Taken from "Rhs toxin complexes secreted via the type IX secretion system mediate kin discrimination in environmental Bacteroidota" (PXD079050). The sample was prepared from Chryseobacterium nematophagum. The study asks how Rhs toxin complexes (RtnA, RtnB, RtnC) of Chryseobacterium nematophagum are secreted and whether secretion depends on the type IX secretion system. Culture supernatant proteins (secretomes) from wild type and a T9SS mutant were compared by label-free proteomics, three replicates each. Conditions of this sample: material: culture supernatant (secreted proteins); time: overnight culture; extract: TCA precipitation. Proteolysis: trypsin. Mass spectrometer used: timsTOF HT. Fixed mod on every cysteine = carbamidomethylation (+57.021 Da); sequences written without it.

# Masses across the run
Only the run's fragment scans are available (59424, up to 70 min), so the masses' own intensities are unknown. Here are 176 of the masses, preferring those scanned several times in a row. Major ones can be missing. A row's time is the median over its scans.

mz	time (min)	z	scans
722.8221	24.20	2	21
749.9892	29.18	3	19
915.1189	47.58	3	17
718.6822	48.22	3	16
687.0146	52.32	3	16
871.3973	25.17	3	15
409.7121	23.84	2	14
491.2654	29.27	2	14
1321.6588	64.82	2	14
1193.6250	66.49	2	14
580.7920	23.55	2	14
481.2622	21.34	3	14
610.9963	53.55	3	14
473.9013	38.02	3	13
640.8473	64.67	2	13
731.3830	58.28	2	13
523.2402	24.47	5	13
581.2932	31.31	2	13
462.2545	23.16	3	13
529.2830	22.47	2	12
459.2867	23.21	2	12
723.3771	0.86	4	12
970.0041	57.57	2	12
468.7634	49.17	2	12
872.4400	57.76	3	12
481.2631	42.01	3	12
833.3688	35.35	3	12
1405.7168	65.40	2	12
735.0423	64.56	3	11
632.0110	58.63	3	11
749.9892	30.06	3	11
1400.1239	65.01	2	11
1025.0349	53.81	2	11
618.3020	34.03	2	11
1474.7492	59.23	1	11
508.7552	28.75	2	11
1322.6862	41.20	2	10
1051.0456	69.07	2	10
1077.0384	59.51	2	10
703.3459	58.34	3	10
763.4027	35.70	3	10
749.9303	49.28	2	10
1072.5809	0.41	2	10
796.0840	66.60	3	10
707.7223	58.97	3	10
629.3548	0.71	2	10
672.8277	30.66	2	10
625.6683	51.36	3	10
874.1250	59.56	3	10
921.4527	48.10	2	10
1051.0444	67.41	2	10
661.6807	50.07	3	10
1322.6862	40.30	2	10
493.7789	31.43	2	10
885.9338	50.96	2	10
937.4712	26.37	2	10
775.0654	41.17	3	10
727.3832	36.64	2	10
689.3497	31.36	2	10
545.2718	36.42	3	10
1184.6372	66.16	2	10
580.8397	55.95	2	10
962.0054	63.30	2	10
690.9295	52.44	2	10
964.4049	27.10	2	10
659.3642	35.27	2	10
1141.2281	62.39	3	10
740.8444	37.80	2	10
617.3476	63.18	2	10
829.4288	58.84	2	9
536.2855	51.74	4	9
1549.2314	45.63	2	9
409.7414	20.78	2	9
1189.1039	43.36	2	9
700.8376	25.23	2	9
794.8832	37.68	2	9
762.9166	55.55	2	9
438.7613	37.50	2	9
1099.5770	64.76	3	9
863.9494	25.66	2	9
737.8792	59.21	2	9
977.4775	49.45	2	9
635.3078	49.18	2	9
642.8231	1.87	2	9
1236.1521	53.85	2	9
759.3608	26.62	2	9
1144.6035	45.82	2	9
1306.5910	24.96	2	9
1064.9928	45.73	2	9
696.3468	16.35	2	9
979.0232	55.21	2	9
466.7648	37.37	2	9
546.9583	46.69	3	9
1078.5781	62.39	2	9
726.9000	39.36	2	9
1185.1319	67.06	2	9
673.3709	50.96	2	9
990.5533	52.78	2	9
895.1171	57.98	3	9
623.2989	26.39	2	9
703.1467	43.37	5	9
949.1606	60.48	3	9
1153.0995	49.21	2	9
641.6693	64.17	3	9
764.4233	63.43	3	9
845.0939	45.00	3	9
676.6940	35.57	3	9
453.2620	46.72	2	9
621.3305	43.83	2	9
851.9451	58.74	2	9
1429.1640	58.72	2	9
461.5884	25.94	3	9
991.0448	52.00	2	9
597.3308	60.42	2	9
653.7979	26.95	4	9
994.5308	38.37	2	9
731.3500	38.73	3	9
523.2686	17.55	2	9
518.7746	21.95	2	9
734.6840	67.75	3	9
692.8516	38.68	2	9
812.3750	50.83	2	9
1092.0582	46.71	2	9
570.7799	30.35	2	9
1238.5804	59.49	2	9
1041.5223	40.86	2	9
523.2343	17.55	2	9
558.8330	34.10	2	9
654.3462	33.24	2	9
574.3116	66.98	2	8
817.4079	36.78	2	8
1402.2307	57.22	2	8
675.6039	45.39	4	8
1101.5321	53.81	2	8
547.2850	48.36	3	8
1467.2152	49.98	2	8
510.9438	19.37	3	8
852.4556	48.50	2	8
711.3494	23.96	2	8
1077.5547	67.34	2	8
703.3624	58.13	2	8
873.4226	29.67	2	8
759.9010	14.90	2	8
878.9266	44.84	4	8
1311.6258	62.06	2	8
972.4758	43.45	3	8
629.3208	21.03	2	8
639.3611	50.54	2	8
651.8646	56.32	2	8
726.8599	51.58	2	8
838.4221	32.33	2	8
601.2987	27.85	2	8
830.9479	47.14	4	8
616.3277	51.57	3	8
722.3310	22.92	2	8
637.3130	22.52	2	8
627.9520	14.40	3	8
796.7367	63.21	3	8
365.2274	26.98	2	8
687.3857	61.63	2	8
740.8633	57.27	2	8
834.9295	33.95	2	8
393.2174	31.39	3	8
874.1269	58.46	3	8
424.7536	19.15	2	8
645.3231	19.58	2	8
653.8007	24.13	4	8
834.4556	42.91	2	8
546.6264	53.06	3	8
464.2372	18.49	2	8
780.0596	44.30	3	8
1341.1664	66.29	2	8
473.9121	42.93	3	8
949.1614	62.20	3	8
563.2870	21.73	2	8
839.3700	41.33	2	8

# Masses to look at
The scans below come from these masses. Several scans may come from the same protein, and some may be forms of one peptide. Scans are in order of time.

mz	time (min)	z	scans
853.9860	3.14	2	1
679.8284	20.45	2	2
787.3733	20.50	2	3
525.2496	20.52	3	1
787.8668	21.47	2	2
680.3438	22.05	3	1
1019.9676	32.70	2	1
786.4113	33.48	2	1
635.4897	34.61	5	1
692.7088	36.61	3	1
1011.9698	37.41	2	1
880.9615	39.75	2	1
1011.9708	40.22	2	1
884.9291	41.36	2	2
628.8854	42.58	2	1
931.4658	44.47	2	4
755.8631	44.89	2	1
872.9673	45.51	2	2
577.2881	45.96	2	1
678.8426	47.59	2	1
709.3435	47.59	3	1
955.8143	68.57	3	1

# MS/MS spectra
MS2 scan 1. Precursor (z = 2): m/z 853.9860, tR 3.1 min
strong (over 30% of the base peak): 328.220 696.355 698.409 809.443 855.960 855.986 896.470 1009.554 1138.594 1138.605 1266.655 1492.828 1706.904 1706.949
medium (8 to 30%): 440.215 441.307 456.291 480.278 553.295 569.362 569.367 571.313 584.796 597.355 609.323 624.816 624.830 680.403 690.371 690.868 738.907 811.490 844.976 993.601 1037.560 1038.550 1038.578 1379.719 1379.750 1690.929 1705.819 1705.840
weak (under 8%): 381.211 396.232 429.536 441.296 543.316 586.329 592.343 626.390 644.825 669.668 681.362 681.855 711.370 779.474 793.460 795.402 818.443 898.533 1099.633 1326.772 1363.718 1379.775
Candidate sequences:
1. TLLLQEISISEVAYK - 0.99
Source protein: AraC family transcriptional regulator (D1632_09635, A0A3M7LCA7)
Peak labels: b3 328.220 | y3 381.211 | b4 441.307 | y4 480.278 | b5 569.367 | y5 609.323 | y11-H2O++ 624.830 | b6-H2O 680.403 | y12-H2O++ 681.362 | y12-NH3++ 681.855 | y12++ 690.371 | y12++ isotope 690.868 | y6 696.355 | b6 698.409 | y7 809.443 | b7 811.490 | p-H2O++ 844.976 | y8 896.470 | b8 898.533 | b9-H2O 993.601 | y9 1009.554 | y10 1138.594 | y11 1266.655 | b12 1326.772 | y12 1379.750 | b13-H2O 1379.775 | y13 1492.828 | p 1706.949

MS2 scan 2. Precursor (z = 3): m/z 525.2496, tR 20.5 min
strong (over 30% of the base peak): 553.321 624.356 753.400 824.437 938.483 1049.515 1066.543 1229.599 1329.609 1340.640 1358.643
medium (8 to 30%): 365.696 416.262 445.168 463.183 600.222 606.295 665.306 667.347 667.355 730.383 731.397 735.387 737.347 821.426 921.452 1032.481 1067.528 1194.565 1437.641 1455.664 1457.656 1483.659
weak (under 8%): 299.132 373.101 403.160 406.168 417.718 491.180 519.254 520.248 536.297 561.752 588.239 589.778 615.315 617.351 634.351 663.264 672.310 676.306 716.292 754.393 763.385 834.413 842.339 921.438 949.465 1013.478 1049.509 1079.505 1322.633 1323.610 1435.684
Candidate sequences:
1. TNEYQNAEAHQLR - 0.99
Source protein: Aminopeptidase N (D1632_07385, A0A3M7LBM9)
Peak labels: y3 416.262 | b4-NH3 491.180 | p-H2O+++ 519.254 | y4-NH3 536.297 | y4 553.321 | y10-H2O++ 606.295 | y5 624.356 | y6-H2O 735.387 | y6 753.400 | y7 824.437 | y8-NH3 921.452 | y8 938.483 | y9-NH3 1049.515 | y9 1066.543 | y10 1229.599 | y11-H2O 1340.640 | y11 1358.643 | y12-NH3 1455.664

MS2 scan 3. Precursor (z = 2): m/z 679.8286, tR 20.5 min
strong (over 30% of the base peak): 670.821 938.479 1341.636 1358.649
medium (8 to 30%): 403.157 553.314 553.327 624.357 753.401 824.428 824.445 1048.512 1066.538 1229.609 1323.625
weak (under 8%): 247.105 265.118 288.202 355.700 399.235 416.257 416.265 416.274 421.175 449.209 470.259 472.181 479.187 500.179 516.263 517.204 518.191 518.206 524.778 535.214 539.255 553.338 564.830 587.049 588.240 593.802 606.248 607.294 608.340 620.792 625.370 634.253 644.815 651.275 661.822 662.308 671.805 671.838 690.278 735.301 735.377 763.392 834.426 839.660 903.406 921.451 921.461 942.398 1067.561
Relative to scan 2, the neutral mass is about 215.08 Da lighter. Shared peaks include scan 2's y3, y4, y5, y6, y7, y8, y9 and y10.
Candidate sequences:
1. EYQNAEAHQLR - 0.99
Source protein: Aminopeptidase N (D1632_07385, A0A3M7LBM9)
Peak labels: a2 265.118 | y2 288.202 | y3-NH3 399.235 | b3-H2O 403.157 | y3 416.265 | b3 421.175 | b4-H2O 517.204 | b4-NH3 518.191 | y9-H2O++ 524.778 | b4 535.214 | y4 553.327 | b5-H2O 588.240 | b5 606.248 | y5 624.357 | p-H2O++ 670.821 | b6 735.301 | y6-H2O 735.377 | y6 753.401 | y7 824.445 | y8-NH3 921.451 | y8 938.479 | y9-H2O 1048.512 | y9 1066.538 | y10 1229.609 | p 1358.649

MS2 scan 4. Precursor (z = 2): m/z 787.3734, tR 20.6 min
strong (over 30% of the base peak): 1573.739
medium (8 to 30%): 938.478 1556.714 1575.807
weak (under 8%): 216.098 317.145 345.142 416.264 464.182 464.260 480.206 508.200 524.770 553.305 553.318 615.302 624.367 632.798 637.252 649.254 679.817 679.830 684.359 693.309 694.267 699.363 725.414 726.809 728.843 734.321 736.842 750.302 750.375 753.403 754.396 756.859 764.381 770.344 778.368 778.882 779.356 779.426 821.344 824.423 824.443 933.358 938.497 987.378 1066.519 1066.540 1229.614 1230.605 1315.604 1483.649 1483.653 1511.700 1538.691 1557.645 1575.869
Same neutral mass as scan 2, at another charge and at about the same time. Recurring here: scan 2's y3, y4, y5, y6, y7, y8, y9 and y10.
Candidate sequences:
1. TNEYQNAEAHQLR - 0.99
Source protein: Aminopeptidase N (D1632_07385, A0A3M7LBM9)
Peak labels: b2 216.098 | a3 317.145 | b3 345.142 | y3 416.264 | a4 480.206 | b4 508.200 | y9-H2O++ 524.770 | y4 553.318 | y10++ 615.302 | y5 624.367 | y11++ 679.830 | y12++ 736.842 | b6 750.302 | y6 753.403 | p-H2O++ 778.368 | b7 821.344 | y7 824.443 | b8-NH3 933.358 | y8 938.478 | y9 1066.540 | y10 1229.614 | p 1573.739

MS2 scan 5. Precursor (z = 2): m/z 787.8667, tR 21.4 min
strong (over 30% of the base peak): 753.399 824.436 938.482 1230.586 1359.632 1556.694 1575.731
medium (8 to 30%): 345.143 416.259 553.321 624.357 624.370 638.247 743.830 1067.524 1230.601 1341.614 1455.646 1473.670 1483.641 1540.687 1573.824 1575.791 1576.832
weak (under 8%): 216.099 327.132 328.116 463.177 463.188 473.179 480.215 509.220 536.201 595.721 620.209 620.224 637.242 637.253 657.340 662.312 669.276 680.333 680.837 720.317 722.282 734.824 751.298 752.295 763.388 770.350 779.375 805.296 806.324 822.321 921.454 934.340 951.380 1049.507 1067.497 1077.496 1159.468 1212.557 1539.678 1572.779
Against scan 4, the neutral mass is about 0.99 Da heavier. Shared peaks include scan 4's b2, b3, y3, y4, y5, y6, y7 and y8. Shifted by that mass: scan 4's b6 to 751.298, b7 to 822.321, y9 to 1067.524, y10 to 1230.586.
Candidate sequences:
1. TNEYQ(+0.98)NAEAHQLR - 0.99
Source protein: Aminopeptidase N (D1632_07385, A0A3M7LBM9)
Peak labels: b2 216.099 | b3-H2O 327.132 | b3-NH3 328.116 | b3 345.143 | y3 416.259 | int NEYQ(+0.98) 536.201 | y4 553.321 | b5-NH3 620.224 | y5 624.357 | b5 637.242 | b6 751.298 | y6 753.399 | b7-NH3 805.296 | b7 822.321 | y7 824.436 | y8-NH3 921.454 | b8-NH3 934.340 | y8 938.482 | b8 951.380 | y9-H2O 1049.507 | y9 1067.524 | b10 1159.468 | y10 1230.586 | y11-H2O 1341.614 | y11 1359.632 | y12-H2O 1455.646 | y12 1473.670

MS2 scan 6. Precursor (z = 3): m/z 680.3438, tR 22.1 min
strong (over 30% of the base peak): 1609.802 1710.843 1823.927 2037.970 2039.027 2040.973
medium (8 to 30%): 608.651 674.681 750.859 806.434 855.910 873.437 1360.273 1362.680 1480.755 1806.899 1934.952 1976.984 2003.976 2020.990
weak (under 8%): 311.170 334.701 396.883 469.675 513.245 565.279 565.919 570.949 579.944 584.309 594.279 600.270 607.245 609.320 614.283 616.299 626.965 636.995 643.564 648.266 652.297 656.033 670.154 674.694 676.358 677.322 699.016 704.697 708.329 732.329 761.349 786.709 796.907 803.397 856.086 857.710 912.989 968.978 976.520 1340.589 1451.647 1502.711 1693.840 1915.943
Candidate sequences:
1. NTITEGIGDHKQENNQIK - 0.90
Source protein: Uncharacterized protein (D1632_11510, A0A3M7L698)
Peak labels: b3-H2O 311.170 | y15+++ 570.949 | y16+++ 608.651 | b6 616.299 | p-NH3+++ 674.681 | y15++ 855.910 | y7 873.437 | y13 1480.755 | y14 1609.802 | y15-NH3 1693.840 | y15 1710.843 | y16-NH3 1806.899 | y16 1823.927 | p 2039.027

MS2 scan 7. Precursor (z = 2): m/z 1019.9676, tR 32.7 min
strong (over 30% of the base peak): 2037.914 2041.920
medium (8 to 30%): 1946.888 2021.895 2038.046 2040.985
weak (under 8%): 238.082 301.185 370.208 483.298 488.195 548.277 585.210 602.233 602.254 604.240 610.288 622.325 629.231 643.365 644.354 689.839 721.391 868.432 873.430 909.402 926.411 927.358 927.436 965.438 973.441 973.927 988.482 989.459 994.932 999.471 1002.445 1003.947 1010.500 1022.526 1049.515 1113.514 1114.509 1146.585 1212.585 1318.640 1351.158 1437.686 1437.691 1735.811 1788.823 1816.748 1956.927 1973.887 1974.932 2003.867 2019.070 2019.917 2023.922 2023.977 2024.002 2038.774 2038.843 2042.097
Candidate sequences:
1. GQMGNNPQVNMM(+15.99)VSQM(+15.99)LK - 0.85
2. something unlisted - 0.15
Source protein: Aminopeptidase N (D1632_07385, A0A3M7LBM9)
Peak labels: b5 488.195 | b6-NH3 585.210 | b6 602.233 | y5 622.325 | y6 721.391 | y7 868.432 | b9-NH3 909.402 | b9 926.411 | y16++ 927.436 | y8 999.471 | y9-CH4SO 1049.515 | y9 1113.514 | y9 isotope 1114.509 | y10 1212.585 | y12 1437.691

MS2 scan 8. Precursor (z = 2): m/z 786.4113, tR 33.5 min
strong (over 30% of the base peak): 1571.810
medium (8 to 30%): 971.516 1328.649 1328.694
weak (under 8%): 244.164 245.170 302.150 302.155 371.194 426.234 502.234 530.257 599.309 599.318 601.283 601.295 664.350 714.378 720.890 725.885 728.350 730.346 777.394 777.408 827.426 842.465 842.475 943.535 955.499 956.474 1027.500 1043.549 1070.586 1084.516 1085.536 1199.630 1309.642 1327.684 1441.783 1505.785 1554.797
Candidate sequences:
1. MLGAEVEKLAGNDPK - 0.99
Source protein: Aminopeptidase N (D1632_07385, A0A3M7LBM9)
Peak labels: y2 244.164 | b3 302.155 | int LGAE 371.194 | b5 502.234 | y5 530.257 | b6 601.295 | y13++ 664.350 | y7 714.378 | y14++ 720.890 | b7 730.346 | p-H2O++ 777.408 | y8 842.475 | a9 943.535 | b9 971.516 | y10 1070.586 | y11 1199.630 | y13 1327.684 | b13 1328.649 | p 1571.810

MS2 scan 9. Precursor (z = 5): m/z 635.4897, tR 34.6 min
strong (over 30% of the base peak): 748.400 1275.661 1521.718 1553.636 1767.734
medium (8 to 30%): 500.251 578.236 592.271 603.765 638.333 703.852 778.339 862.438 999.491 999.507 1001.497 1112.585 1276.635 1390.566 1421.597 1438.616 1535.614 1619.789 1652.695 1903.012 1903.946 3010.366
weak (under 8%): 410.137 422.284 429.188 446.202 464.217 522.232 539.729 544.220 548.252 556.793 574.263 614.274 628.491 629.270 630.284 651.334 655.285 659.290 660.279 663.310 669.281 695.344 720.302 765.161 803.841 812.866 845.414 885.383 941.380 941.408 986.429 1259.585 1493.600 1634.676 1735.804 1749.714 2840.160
Candidate sequences:
1. YGKDQADYHQMTDVDMYIHNPNDFKK - 0.99
Source protein: Aminopeptidase N (D1632_07385, A0A3M7LBM9)
Peak labels: int DMY 410.137 | y3 422.284 | int YHQ 429.188 | b4-H2O 446.202 | b4 464.217 | y8++ 500.251 | b9++ 539.729 | int DYHQ 544.220 | y9++ 556.793 | b5-H2O 574.263 | b5 592.271 | b10++ 603.765 | y10++ 638.333 | y5 651.334 | b11-H2O++ 660.279 | b6 663.310 | b11++ 669.281 | y11-NH3++ 695.344 | y11++ 703.852 | y6 748.400 | b7 778.339 | y7-NH3 845.414 | y7 862.438 | b16-NH3++ 941.380 | b8 941.408 | y8 999.507 | y9 1112.585 | y10 1275.661 | b12-NH3 1421.597 | b12 1438.616 | y12 1521.718 | b13-H2O 1535.614 | b13 1553.636 | b14-H2O 1634.676 | b14 1652.695 | y14 1735.804 | b15-H2O 1749.714 | b15 1767.734 | y25 3010.366

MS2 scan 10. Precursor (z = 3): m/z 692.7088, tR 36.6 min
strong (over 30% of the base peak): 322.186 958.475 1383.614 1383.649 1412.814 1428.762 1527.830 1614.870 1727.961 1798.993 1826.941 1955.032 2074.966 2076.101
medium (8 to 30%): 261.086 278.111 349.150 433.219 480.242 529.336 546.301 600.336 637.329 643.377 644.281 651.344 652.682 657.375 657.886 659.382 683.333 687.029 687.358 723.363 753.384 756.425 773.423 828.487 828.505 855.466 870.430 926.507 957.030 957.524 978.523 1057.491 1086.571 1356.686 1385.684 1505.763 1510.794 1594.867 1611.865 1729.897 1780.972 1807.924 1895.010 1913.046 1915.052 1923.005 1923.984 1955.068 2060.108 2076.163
Candidate sequences:
1. YNALSDVKDQ(+0.98)LGKNPTAIK - 0.80
2. something unlisted - 0.20
Source protein: Aminopeptidase N (D1632_07385, A0A3M7LBM9), if the peptide is right
Peak labels: b2-NH3 261.086 | b2 278.111 | y6++ 322.186 | b3 349.150 | y5 529.336 | y17+++ 600.336 | y6 643.377 | y12++ 657.375 | p-NH3+++ 687.029 | p-NH3+++ isotope 687.358 | y8 828.487 | y16-H2O++ 855.466 | y18++ 957.030 | y18++ isotope 957.524 | y13 1412.814 | y14-NH3 1510.794 | y14 1527.830 | y15 1614.870 | y16 1727.961 | y17-H2O 1780.972 | y17 1798.993 | y18-H2O 1895.010 | y18 1913.046 | p 2076.101

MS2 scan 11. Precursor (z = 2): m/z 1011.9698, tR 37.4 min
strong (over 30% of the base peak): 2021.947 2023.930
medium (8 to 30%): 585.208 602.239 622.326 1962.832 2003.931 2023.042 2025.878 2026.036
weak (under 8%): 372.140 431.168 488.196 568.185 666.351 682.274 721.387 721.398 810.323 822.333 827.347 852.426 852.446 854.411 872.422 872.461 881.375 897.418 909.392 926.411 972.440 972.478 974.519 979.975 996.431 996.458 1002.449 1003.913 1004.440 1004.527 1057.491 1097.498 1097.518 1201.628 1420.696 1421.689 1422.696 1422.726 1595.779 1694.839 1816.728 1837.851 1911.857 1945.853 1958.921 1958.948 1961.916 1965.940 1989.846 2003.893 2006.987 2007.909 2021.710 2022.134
Relative to scan 7, this peptide measures about 16.00 Da lighter. Recurring here: scan 7's b5, b6, b9, y5 and y6. Shifted by that mass: that scan's y7 to 852.426, y9 to 1097.518, y12 to 1421.689.
Candidate sequences:
1. GQMGNNPQVNMMVSQM(+15.99)LK - 0.98
Source protein: Aminopeptidase N (D1632_07385, A0A3M7LBM9)
Peak labels: b5 488.196 | b6-NH3 585.208 | b6 602.239 | y5 622.326 | b7-NH3 682.274 | y6 721.387 | b8-NH3 810.323 | b8 827.347 | y7 852.426 | b9-NH3 909.392 | b9 926.411 | y9 1097.518 | y12 1421.689 | y12 isotope 1422.696 | y16 1837.851 | y17 1965.940

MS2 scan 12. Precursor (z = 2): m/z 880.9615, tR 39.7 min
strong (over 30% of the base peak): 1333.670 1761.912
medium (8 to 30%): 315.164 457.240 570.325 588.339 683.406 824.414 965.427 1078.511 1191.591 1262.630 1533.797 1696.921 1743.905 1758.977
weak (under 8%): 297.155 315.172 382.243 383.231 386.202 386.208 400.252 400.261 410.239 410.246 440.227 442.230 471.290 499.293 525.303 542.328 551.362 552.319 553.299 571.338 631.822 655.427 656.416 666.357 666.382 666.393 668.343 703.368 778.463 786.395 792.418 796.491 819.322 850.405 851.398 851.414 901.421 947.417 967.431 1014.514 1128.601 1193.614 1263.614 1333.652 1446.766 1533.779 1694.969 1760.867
Candidate sequences:
1. INSIAAIIDM(+15.99)DPSKEK - 0.99
Source protein: Aminopeptidase N (D1632_07385, A0A3M7LBM9)
Peak labels: b3-H2O 297.155 | b3 315.164 | int NSIA 386.202 | b4-H2O 410.239 | int PSKE 442.230 | b5 499.293 | a6 542.328 | b6-H2O 552.319 | b6-NH3 553.299 | b6 570.325 | y5 588.339 | y11++ 631.822 | b7-NH3 666.382 | b7 683.406 | y6 703.368 | y15-CH4SO++ 792.418 | b8 796.491 | y15++ 824.414 | y7 850.405 | y8-H2O 947.417 | y8 965.427 | y9-CH4SO 1014.514 | y9 1078.511 | y10 1191.591 | y11 1262.630 | y12 1333.670 | y13 1446.766 | y14 1533.779

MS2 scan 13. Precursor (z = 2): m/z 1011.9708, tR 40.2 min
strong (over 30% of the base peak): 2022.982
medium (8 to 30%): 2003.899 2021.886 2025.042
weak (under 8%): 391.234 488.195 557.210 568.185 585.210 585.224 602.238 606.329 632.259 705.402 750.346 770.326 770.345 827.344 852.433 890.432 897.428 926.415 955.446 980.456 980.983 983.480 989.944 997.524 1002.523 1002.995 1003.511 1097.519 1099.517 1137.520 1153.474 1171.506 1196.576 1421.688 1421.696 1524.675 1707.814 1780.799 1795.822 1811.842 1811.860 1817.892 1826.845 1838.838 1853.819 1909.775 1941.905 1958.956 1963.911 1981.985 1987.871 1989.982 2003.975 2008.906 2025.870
Same precursor as scan 11, but 3 min later. A modification may sit on another residue here, which would move the fragments between the two sites. Shared peaks include that scan's b5, b6, b8, b9, y7, y9 and y12.
Candidate sequences:
1. GQMGNNPQVNMM(+15.99)VSQMLK - 0.98
Source protein: Aminopeptidase N (D1632_07385, A0A3M7LBM9)
Peak labels: y3 391.234 | b5 488.195 | b6-NH3 585.210 | b6 602.238 | y5 606.329 | y6 705.402 | b8 827.344 | y7 852.433 | b9 926.415 | y8 983.480 | y9 1097.519 | b11-H2O 1153.474 | b11 1171.506 | y10 1196.576 | y12 1421.696

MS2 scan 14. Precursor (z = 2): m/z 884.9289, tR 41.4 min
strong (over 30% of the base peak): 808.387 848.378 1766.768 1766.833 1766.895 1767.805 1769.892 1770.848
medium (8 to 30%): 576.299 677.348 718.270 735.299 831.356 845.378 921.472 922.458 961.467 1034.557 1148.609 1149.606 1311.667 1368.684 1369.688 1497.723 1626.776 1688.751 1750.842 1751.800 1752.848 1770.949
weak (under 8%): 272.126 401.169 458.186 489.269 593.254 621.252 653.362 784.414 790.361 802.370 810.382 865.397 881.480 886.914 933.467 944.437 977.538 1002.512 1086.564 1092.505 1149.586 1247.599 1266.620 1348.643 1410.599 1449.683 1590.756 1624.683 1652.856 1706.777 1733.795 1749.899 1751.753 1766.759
Candidate sequences:
1. AAEEGYNLIMTSDNLK - 0.99
Source protein: Aminopeptidase N (D1632_07385, A0A3M7LBM9)
Peak labels: b3 272.126 | b4 401.169 | b5 458.186 | y4 489.269 | y5 576.299 | a6 593.254 | b6 621.252 | y6 677.348 | b7-NH3 718.270 | b7 735.299 | y7 808.387 | b8-NH3 831.356 | b8 848.378 | y8 921.472 | a9 933.467 | b9-NH3 944.437 | b9 961.467 | y9 1034.557 | b10 1092.505 | y10 1148.609 | y10 isotope 1149.606 | y11 1311.667 | y12 1368.684 | y13 1497.723 | y14 1626.776

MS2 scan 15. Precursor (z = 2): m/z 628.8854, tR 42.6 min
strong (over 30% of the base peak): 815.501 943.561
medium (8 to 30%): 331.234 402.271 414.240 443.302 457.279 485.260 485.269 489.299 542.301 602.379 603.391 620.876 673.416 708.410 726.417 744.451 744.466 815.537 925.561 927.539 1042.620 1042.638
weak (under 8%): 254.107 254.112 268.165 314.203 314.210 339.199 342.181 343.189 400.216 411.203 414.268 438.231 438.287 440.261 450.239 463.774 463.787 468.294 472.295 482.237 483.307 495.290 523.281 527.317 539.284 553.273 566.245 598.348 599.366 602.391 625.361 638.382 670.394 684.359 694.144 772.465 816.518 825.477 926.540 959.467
Candidate sequences:
1. TLVQAAAISALAK - 0.99
Source protein: Aminopeptidase N (D1632_07385, A0A3M7LBM9)
Peak labels: b3 314.210 | y3 331.234 | int QAAA 342.181 | y4 402.271 | y10-NH3++ 463.774 | y5 489.299 | b5-H2O 495.290 | y6 602.391 | y7 673.416 | y8 744.466 | y9 815.501 | y10-H2O 925.561 | b10 926.540 | y10 943.561 | y11 1042.620

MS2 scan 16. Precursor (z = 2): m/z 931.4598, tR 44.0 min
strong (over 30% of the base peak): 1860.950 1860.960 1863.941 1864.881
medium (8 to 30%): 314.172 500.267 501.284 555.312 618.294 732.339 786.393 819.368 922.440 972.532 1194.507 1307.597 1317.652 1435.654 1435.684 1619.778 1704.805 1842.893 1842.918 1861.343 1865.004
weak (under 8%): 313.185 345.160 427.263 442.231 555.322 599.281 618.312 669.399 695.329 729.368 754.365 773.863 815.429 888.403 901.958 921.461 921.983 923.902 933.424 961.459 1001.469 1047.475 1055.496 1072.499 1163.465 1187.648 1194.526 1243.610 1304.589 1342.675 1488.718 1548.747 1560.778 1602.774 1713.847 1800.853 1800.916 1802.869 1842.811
Candidate sequences:
1. IEALQLM(+15.99)DLSNPDQMK - 0.99
Source protein: Aminopeptidase N (D1632_07385, A0A3M7LBM9)
Peak labels: int ALQ 313.185 | b3 314.172 | b4 427.263 | int EALQ 442.231 | b5 555.312 | y5 618.294 | y6 732.339 | b7 815.429 | y7 819.368 | p-H2O++ 922.440 | y9 1047.475 | y10 1194.507 | y11 1307.597 | y12 1435.654 | y13 1548.747 | y14-NH3 1602.774 | y14 1619.778
Apparently also in the isolation window: NMVTGAAQM(+15.99)DGAILVCAATDGPMPQTR (3+), giving b3 345.160 | y6 729.368 | y7 786.393 | b15 1488.718

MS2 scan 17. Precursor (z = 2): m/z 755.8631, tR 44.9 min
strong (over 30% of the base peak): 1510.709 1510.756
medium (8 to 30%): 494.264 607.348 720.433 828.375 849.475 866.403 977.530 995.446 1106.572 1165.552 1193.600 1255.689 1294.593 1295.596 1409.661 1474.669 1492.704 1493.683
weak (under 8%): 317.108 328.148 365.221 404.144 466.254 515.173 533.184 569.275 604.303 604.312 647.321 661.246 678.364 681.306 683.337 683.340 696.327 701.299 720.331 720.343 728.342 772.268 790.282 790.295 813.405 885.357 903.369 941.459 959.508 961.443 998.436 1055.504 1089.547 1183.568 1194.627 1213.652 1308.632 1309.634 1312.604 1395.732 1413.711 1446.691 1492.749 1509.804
Candidate sequences:
1. TPEQNLMQFMGSK - 0.99
Source protein: Aminopeptidase N (D1632_07385, A0A3M7LBM9)
Peak labels: b3 328.148 | y5 569.275 | b6 683.337 | y12-H2O++ 696.327 | y7 828.375 | y8 941.459 | y9 1055.504 | y10-H2O 1165.552 | y10 1183.568 | y11-H2O 1294.593 | y11-H2O isotope 1295.596 | y11 1312.604 | y12 1409.661 | p 1510.709

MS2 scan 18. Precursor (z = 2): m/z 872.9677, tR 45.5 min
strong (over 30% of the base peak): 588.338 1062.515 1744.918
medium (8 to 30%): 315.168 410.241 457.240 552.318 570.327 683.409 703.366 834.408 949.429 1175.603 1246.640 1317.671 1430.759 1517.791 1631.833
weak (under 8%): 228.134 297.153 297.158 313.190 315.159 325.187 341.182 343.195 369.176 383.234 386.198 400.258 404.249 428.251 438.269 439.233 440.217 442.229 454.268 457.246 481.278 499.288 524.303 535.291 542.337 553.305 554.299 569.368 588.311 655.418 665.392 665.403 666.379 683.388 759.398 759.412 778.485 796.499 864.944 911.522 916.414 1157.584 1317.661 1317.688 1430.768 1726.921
Compared with scan 12, the neutral mass is about 15.99 Da lighter. Shared peaks include scan 12's b3, b5, b6, b7, b8, y5 and y6. Shifted by that mass: scan 12's y7 to 834.408, y8 to 949.429, y9 to 1062.515, y10 to 1175.603, y11 to 1246.640.
Candidate sequences:
1. INSIAAIIDMDPSKEK - 0.99
Source protein: Aminopeptidase N (D1632_07385, A0A3M7LBM9)
Peak labels: b2 228.134 | b3-H2O 297.158 | int PSK 313.190 | b3 315.168 | a4 400.258 | y3 404.249 | b4-H2O 410.241 | b4 428.251 | int PSKE 442.229 | b5-H2O 481.278 | b5 499.288 | b6-H2O 552.318 | b6-NH3 553.305 | b6 570.327 | y10++ 588.311 | y5 588.338 | a7 655.418 | b7-H2O 665.403 | b7-NH3 666.379 | b7 683.409 | y6 703.366 | y14++ 759.398 | b8-H2O 778.485 | b8 796.499 | y7 834.408 | b9 911.522 | y8 949.429 | y9 1062.515 | b11 1157.584 | y10 1175.603 | y11 1246.640 | y12 1317.671 | y13 1430.759 | y14 1517.791 | y15 1631.833 | p 1744.918

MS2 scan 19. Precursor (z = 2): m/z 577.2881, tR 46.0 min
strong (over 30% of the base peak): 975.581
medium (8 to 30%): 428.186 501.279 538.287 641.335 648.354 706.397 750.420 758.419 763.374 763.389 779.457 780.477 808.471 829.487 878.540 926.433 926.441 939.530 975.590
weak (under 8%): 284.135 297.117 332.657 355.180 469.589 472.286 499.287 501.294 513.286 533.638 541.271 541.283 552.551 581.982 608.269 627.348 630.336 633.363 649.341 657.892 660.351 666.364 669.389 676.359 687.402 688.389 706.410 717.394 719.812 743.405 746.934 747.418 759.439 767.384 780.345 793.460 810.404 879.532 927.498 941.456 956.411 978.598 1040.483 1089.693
Candidate sequences:
1. LNYDFPWAK - 0.99
Source protein: Aminopeptidase N (D1632_07385, A0A3M7LBM9)
Peak labels: y4 501.279 | y5 648.354 | y6 763.374 | y7 926.441 | y8 1040.483

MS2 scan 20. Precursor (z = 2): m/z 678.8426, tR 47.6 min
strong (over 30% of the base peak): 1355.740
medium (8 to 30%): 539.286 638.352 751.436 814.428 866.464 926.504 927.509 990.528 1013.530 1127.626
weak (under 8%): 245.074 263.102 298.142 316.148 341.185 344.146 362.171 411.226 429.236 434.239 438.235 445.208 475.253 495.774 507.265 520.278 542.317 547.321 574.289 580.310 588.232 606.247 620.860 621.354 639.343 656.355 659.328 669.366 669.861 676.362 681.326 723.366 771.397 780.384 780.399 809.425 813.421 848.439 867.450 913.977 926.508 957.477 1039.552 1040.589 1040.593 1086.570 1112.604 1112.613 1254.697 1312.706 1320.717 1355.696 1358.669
Candidate sequences:
1. EDVFDLVTYQK - 0.99
Source protein: Aminopeptidase N (D1632_07385, A0A3M7LBM9)
Peak labels: b2 245.074 | a3 316.148 | b3 344.146 | int DVF 362.171 | int DLVT 429.236 | y3 438.235 | int VFDL 475.253 | y8++ 507.265 | y4 539.286 | b5-H2O 588.232 | b5 606.247 | y5 638.352 | y6 751.436 | y7 866.464 | y8 1013.530 | y9 1112.604

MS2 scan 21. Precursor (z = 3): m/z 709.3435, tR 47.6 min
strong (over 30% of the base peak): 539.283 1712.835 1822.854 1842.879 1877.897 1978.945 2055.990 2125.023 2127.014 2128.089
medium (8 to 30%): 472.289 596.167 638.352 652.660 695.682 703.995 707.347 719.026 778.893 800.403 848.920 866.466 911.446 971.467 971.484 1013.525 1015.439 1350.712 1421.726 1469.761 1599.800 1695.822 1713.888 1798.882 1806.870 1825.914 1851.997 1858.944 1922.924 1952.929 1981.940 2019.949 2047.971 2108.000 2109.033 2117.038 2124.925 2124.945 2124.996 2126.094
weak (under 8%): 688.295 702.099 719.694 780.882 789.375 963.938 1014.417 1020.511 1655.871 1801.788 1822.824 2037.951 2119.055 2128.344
Compared with scan 20, this peptide measures about 769.34 Da heavier. The peaks in common include that scan's y4, y5, y7 and y8. Shifted by that mass: that scan's b2 to 1014.417 (b8 here).
Candidate sequences:
1. FTYDSREDVFDLVTYQK - 0.99
Source protein: Aminopeptidase N (D1632_07385, A0A3M7LBM9)
Peak labels: y4 539.283 | y5 638.352 | b11++ 688.295 | y13++ 800.403 | y14-H2O++ 848.920 | y7 866.466 | y8 1013.525 | b8 1014.417 | y13 1599.800 | y15 1877.897 | y16 1978.945

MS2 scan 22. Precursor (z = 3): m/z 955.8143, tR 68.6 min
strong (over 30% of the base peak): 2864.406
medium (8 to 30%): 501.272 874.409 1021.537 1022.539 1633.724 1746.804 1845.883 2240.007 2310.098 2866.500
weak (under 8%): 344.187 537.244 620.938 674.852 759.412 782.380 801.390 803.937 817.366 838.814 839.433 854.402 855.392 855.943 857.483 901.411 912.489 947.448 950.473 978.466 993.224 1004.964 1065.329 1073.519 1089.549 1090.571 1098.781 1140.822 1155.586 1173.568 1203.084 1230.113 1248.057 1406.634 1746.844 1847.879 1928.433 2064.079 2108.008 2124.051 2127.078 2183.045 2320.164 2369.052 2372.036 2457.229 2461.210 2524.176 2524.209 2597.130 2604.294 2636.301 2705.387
Candidate sequences:
1. NFFFWHYHPEVELVYVEAVNGIR - 0.90
Source protein: AraC family transcriptional regulator (D1632_09635, A0A3M7LCA7)
Peak labels: b12++ 817.366 | y8 857.483 | y16++ 912.489 | b15++ 1004.964 | y19++ 1155.586 | b12 1633.724 | b13 1746.804 | b14 1845.883 | b16 2108.008 | y20 2457.229 | y21 2604.294

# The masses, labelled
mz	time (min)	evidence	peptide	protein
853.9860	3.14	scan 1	TLLLQEISISEVAYK	AraC family transcriptional regulator (A0A3M7LCA7)
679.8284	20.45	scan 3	EYQNAEAHQLR	Aminopeptidase N (A0A3M7LBM9)
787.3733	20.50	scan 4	TNEYQNAEAHQLR	Aminopeptidase N (A0A3M7LBM9)
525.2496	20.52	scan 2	TNEYQNAEAHQLR	Aminopeptidase N (A0A3M7LBM9)
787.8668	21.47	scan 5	TNEYQ(+0.98)NAEAHQLR	Aminopeptidase N (A0A3M7LBM9)
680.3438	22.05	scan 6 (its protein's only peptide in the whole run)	NTITEGIGDHKQENNQIK	Uncharacterized protein (A0A3M7L698) (rests on one peptide)
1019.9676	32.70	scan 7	GQMGNNPQVNMM(+15.99)VSQM(+15.99)LK	Aminopeptidase N (A0A3M7LBM9)
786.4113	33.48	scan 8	MLGAEVEKLAGNDPK	Aminopeptidase N (A0A3M7LBM9)
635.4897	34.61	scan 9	YGKDQADYHQMTDVDMYIHNPNDFKK	Aminopeptidase N (A0A3M7LBM9)
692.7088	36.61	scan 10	YNALSDVKDQ(+0.98)LGKNPTAIK (uncertain)	Aminopeptidase N (A0A3M7LBM9), if the peptide is right
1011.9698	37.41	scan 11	GQMGNNPQVNMMVSQM(+15.99)LK	Aminopeptidase N (A0A3M7LBM9)
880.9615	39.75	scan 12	INSIAAIIDM(+15.99)DPSKEK	Aminopeptidase N (A0A3M7LBM9)
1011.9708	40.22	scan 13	GQMGNNPQVNMM(+15.99)VSQMLK	Aminopeptidase N (A0A3M7LBM9)
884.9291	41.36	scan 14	AAEEGYNLIMTSDNLK	Aminopeptidase N (A0A3M7LBM9)
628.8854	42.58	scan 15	TLVQAAAISALAK	Aminopeptidase N (A0A3M7LBM9)
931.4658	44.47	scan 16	IEALQLM(+15.99)DLSNPDQMK	Aminopeptidase N (A0A3M7LBM9)
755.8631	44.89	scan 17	TPEQNLMQFMGSK	Aminopeptidase N (A0A3M7LBM9)
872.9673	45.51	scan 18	INSIAAIIDMDPSKEK	Aminopeptidase N (A0A3M7LBM9)
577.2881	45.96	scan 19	LNYDFPWAK	Aminopeptidase N (A0A3M7LBM9)
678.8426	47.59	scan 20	EDVFDLVTYQK	Aminopeptidase N (A0A3M7LBM9)
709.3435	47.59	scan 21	FTYDSREDVFDLVTYQK	Aminopeptidase N (A0A3M7LBM9)
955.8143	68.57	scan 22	NFFFWHYHPEVELVYVEAVNGIR	AraC family transcriptional regulator (A0A3M7LCA7)

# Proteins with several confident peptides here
- Scans 1 and 22: 2 peptides of AraC family transcriptional regulator (D1632_09635, A0A3M7LCA7). These scans cover residues 25-47 and 236-250 of its 286 residues.
- Scans 2, 3, 4, 5, 7, 8, 9, 11, 12, 13, 14, 15, 16, 17, 18, 19, 20 and 21: 13 peptides of Aminopeptidase N (D1632_07385, A0A3M7LBM9). These scans cover residues 283-291, 374-399, 404-420, 447-459, 568-580, 619-662, 685-700, 755-770 and 784-801 of its 836 residues. Scan 10 may belong here too.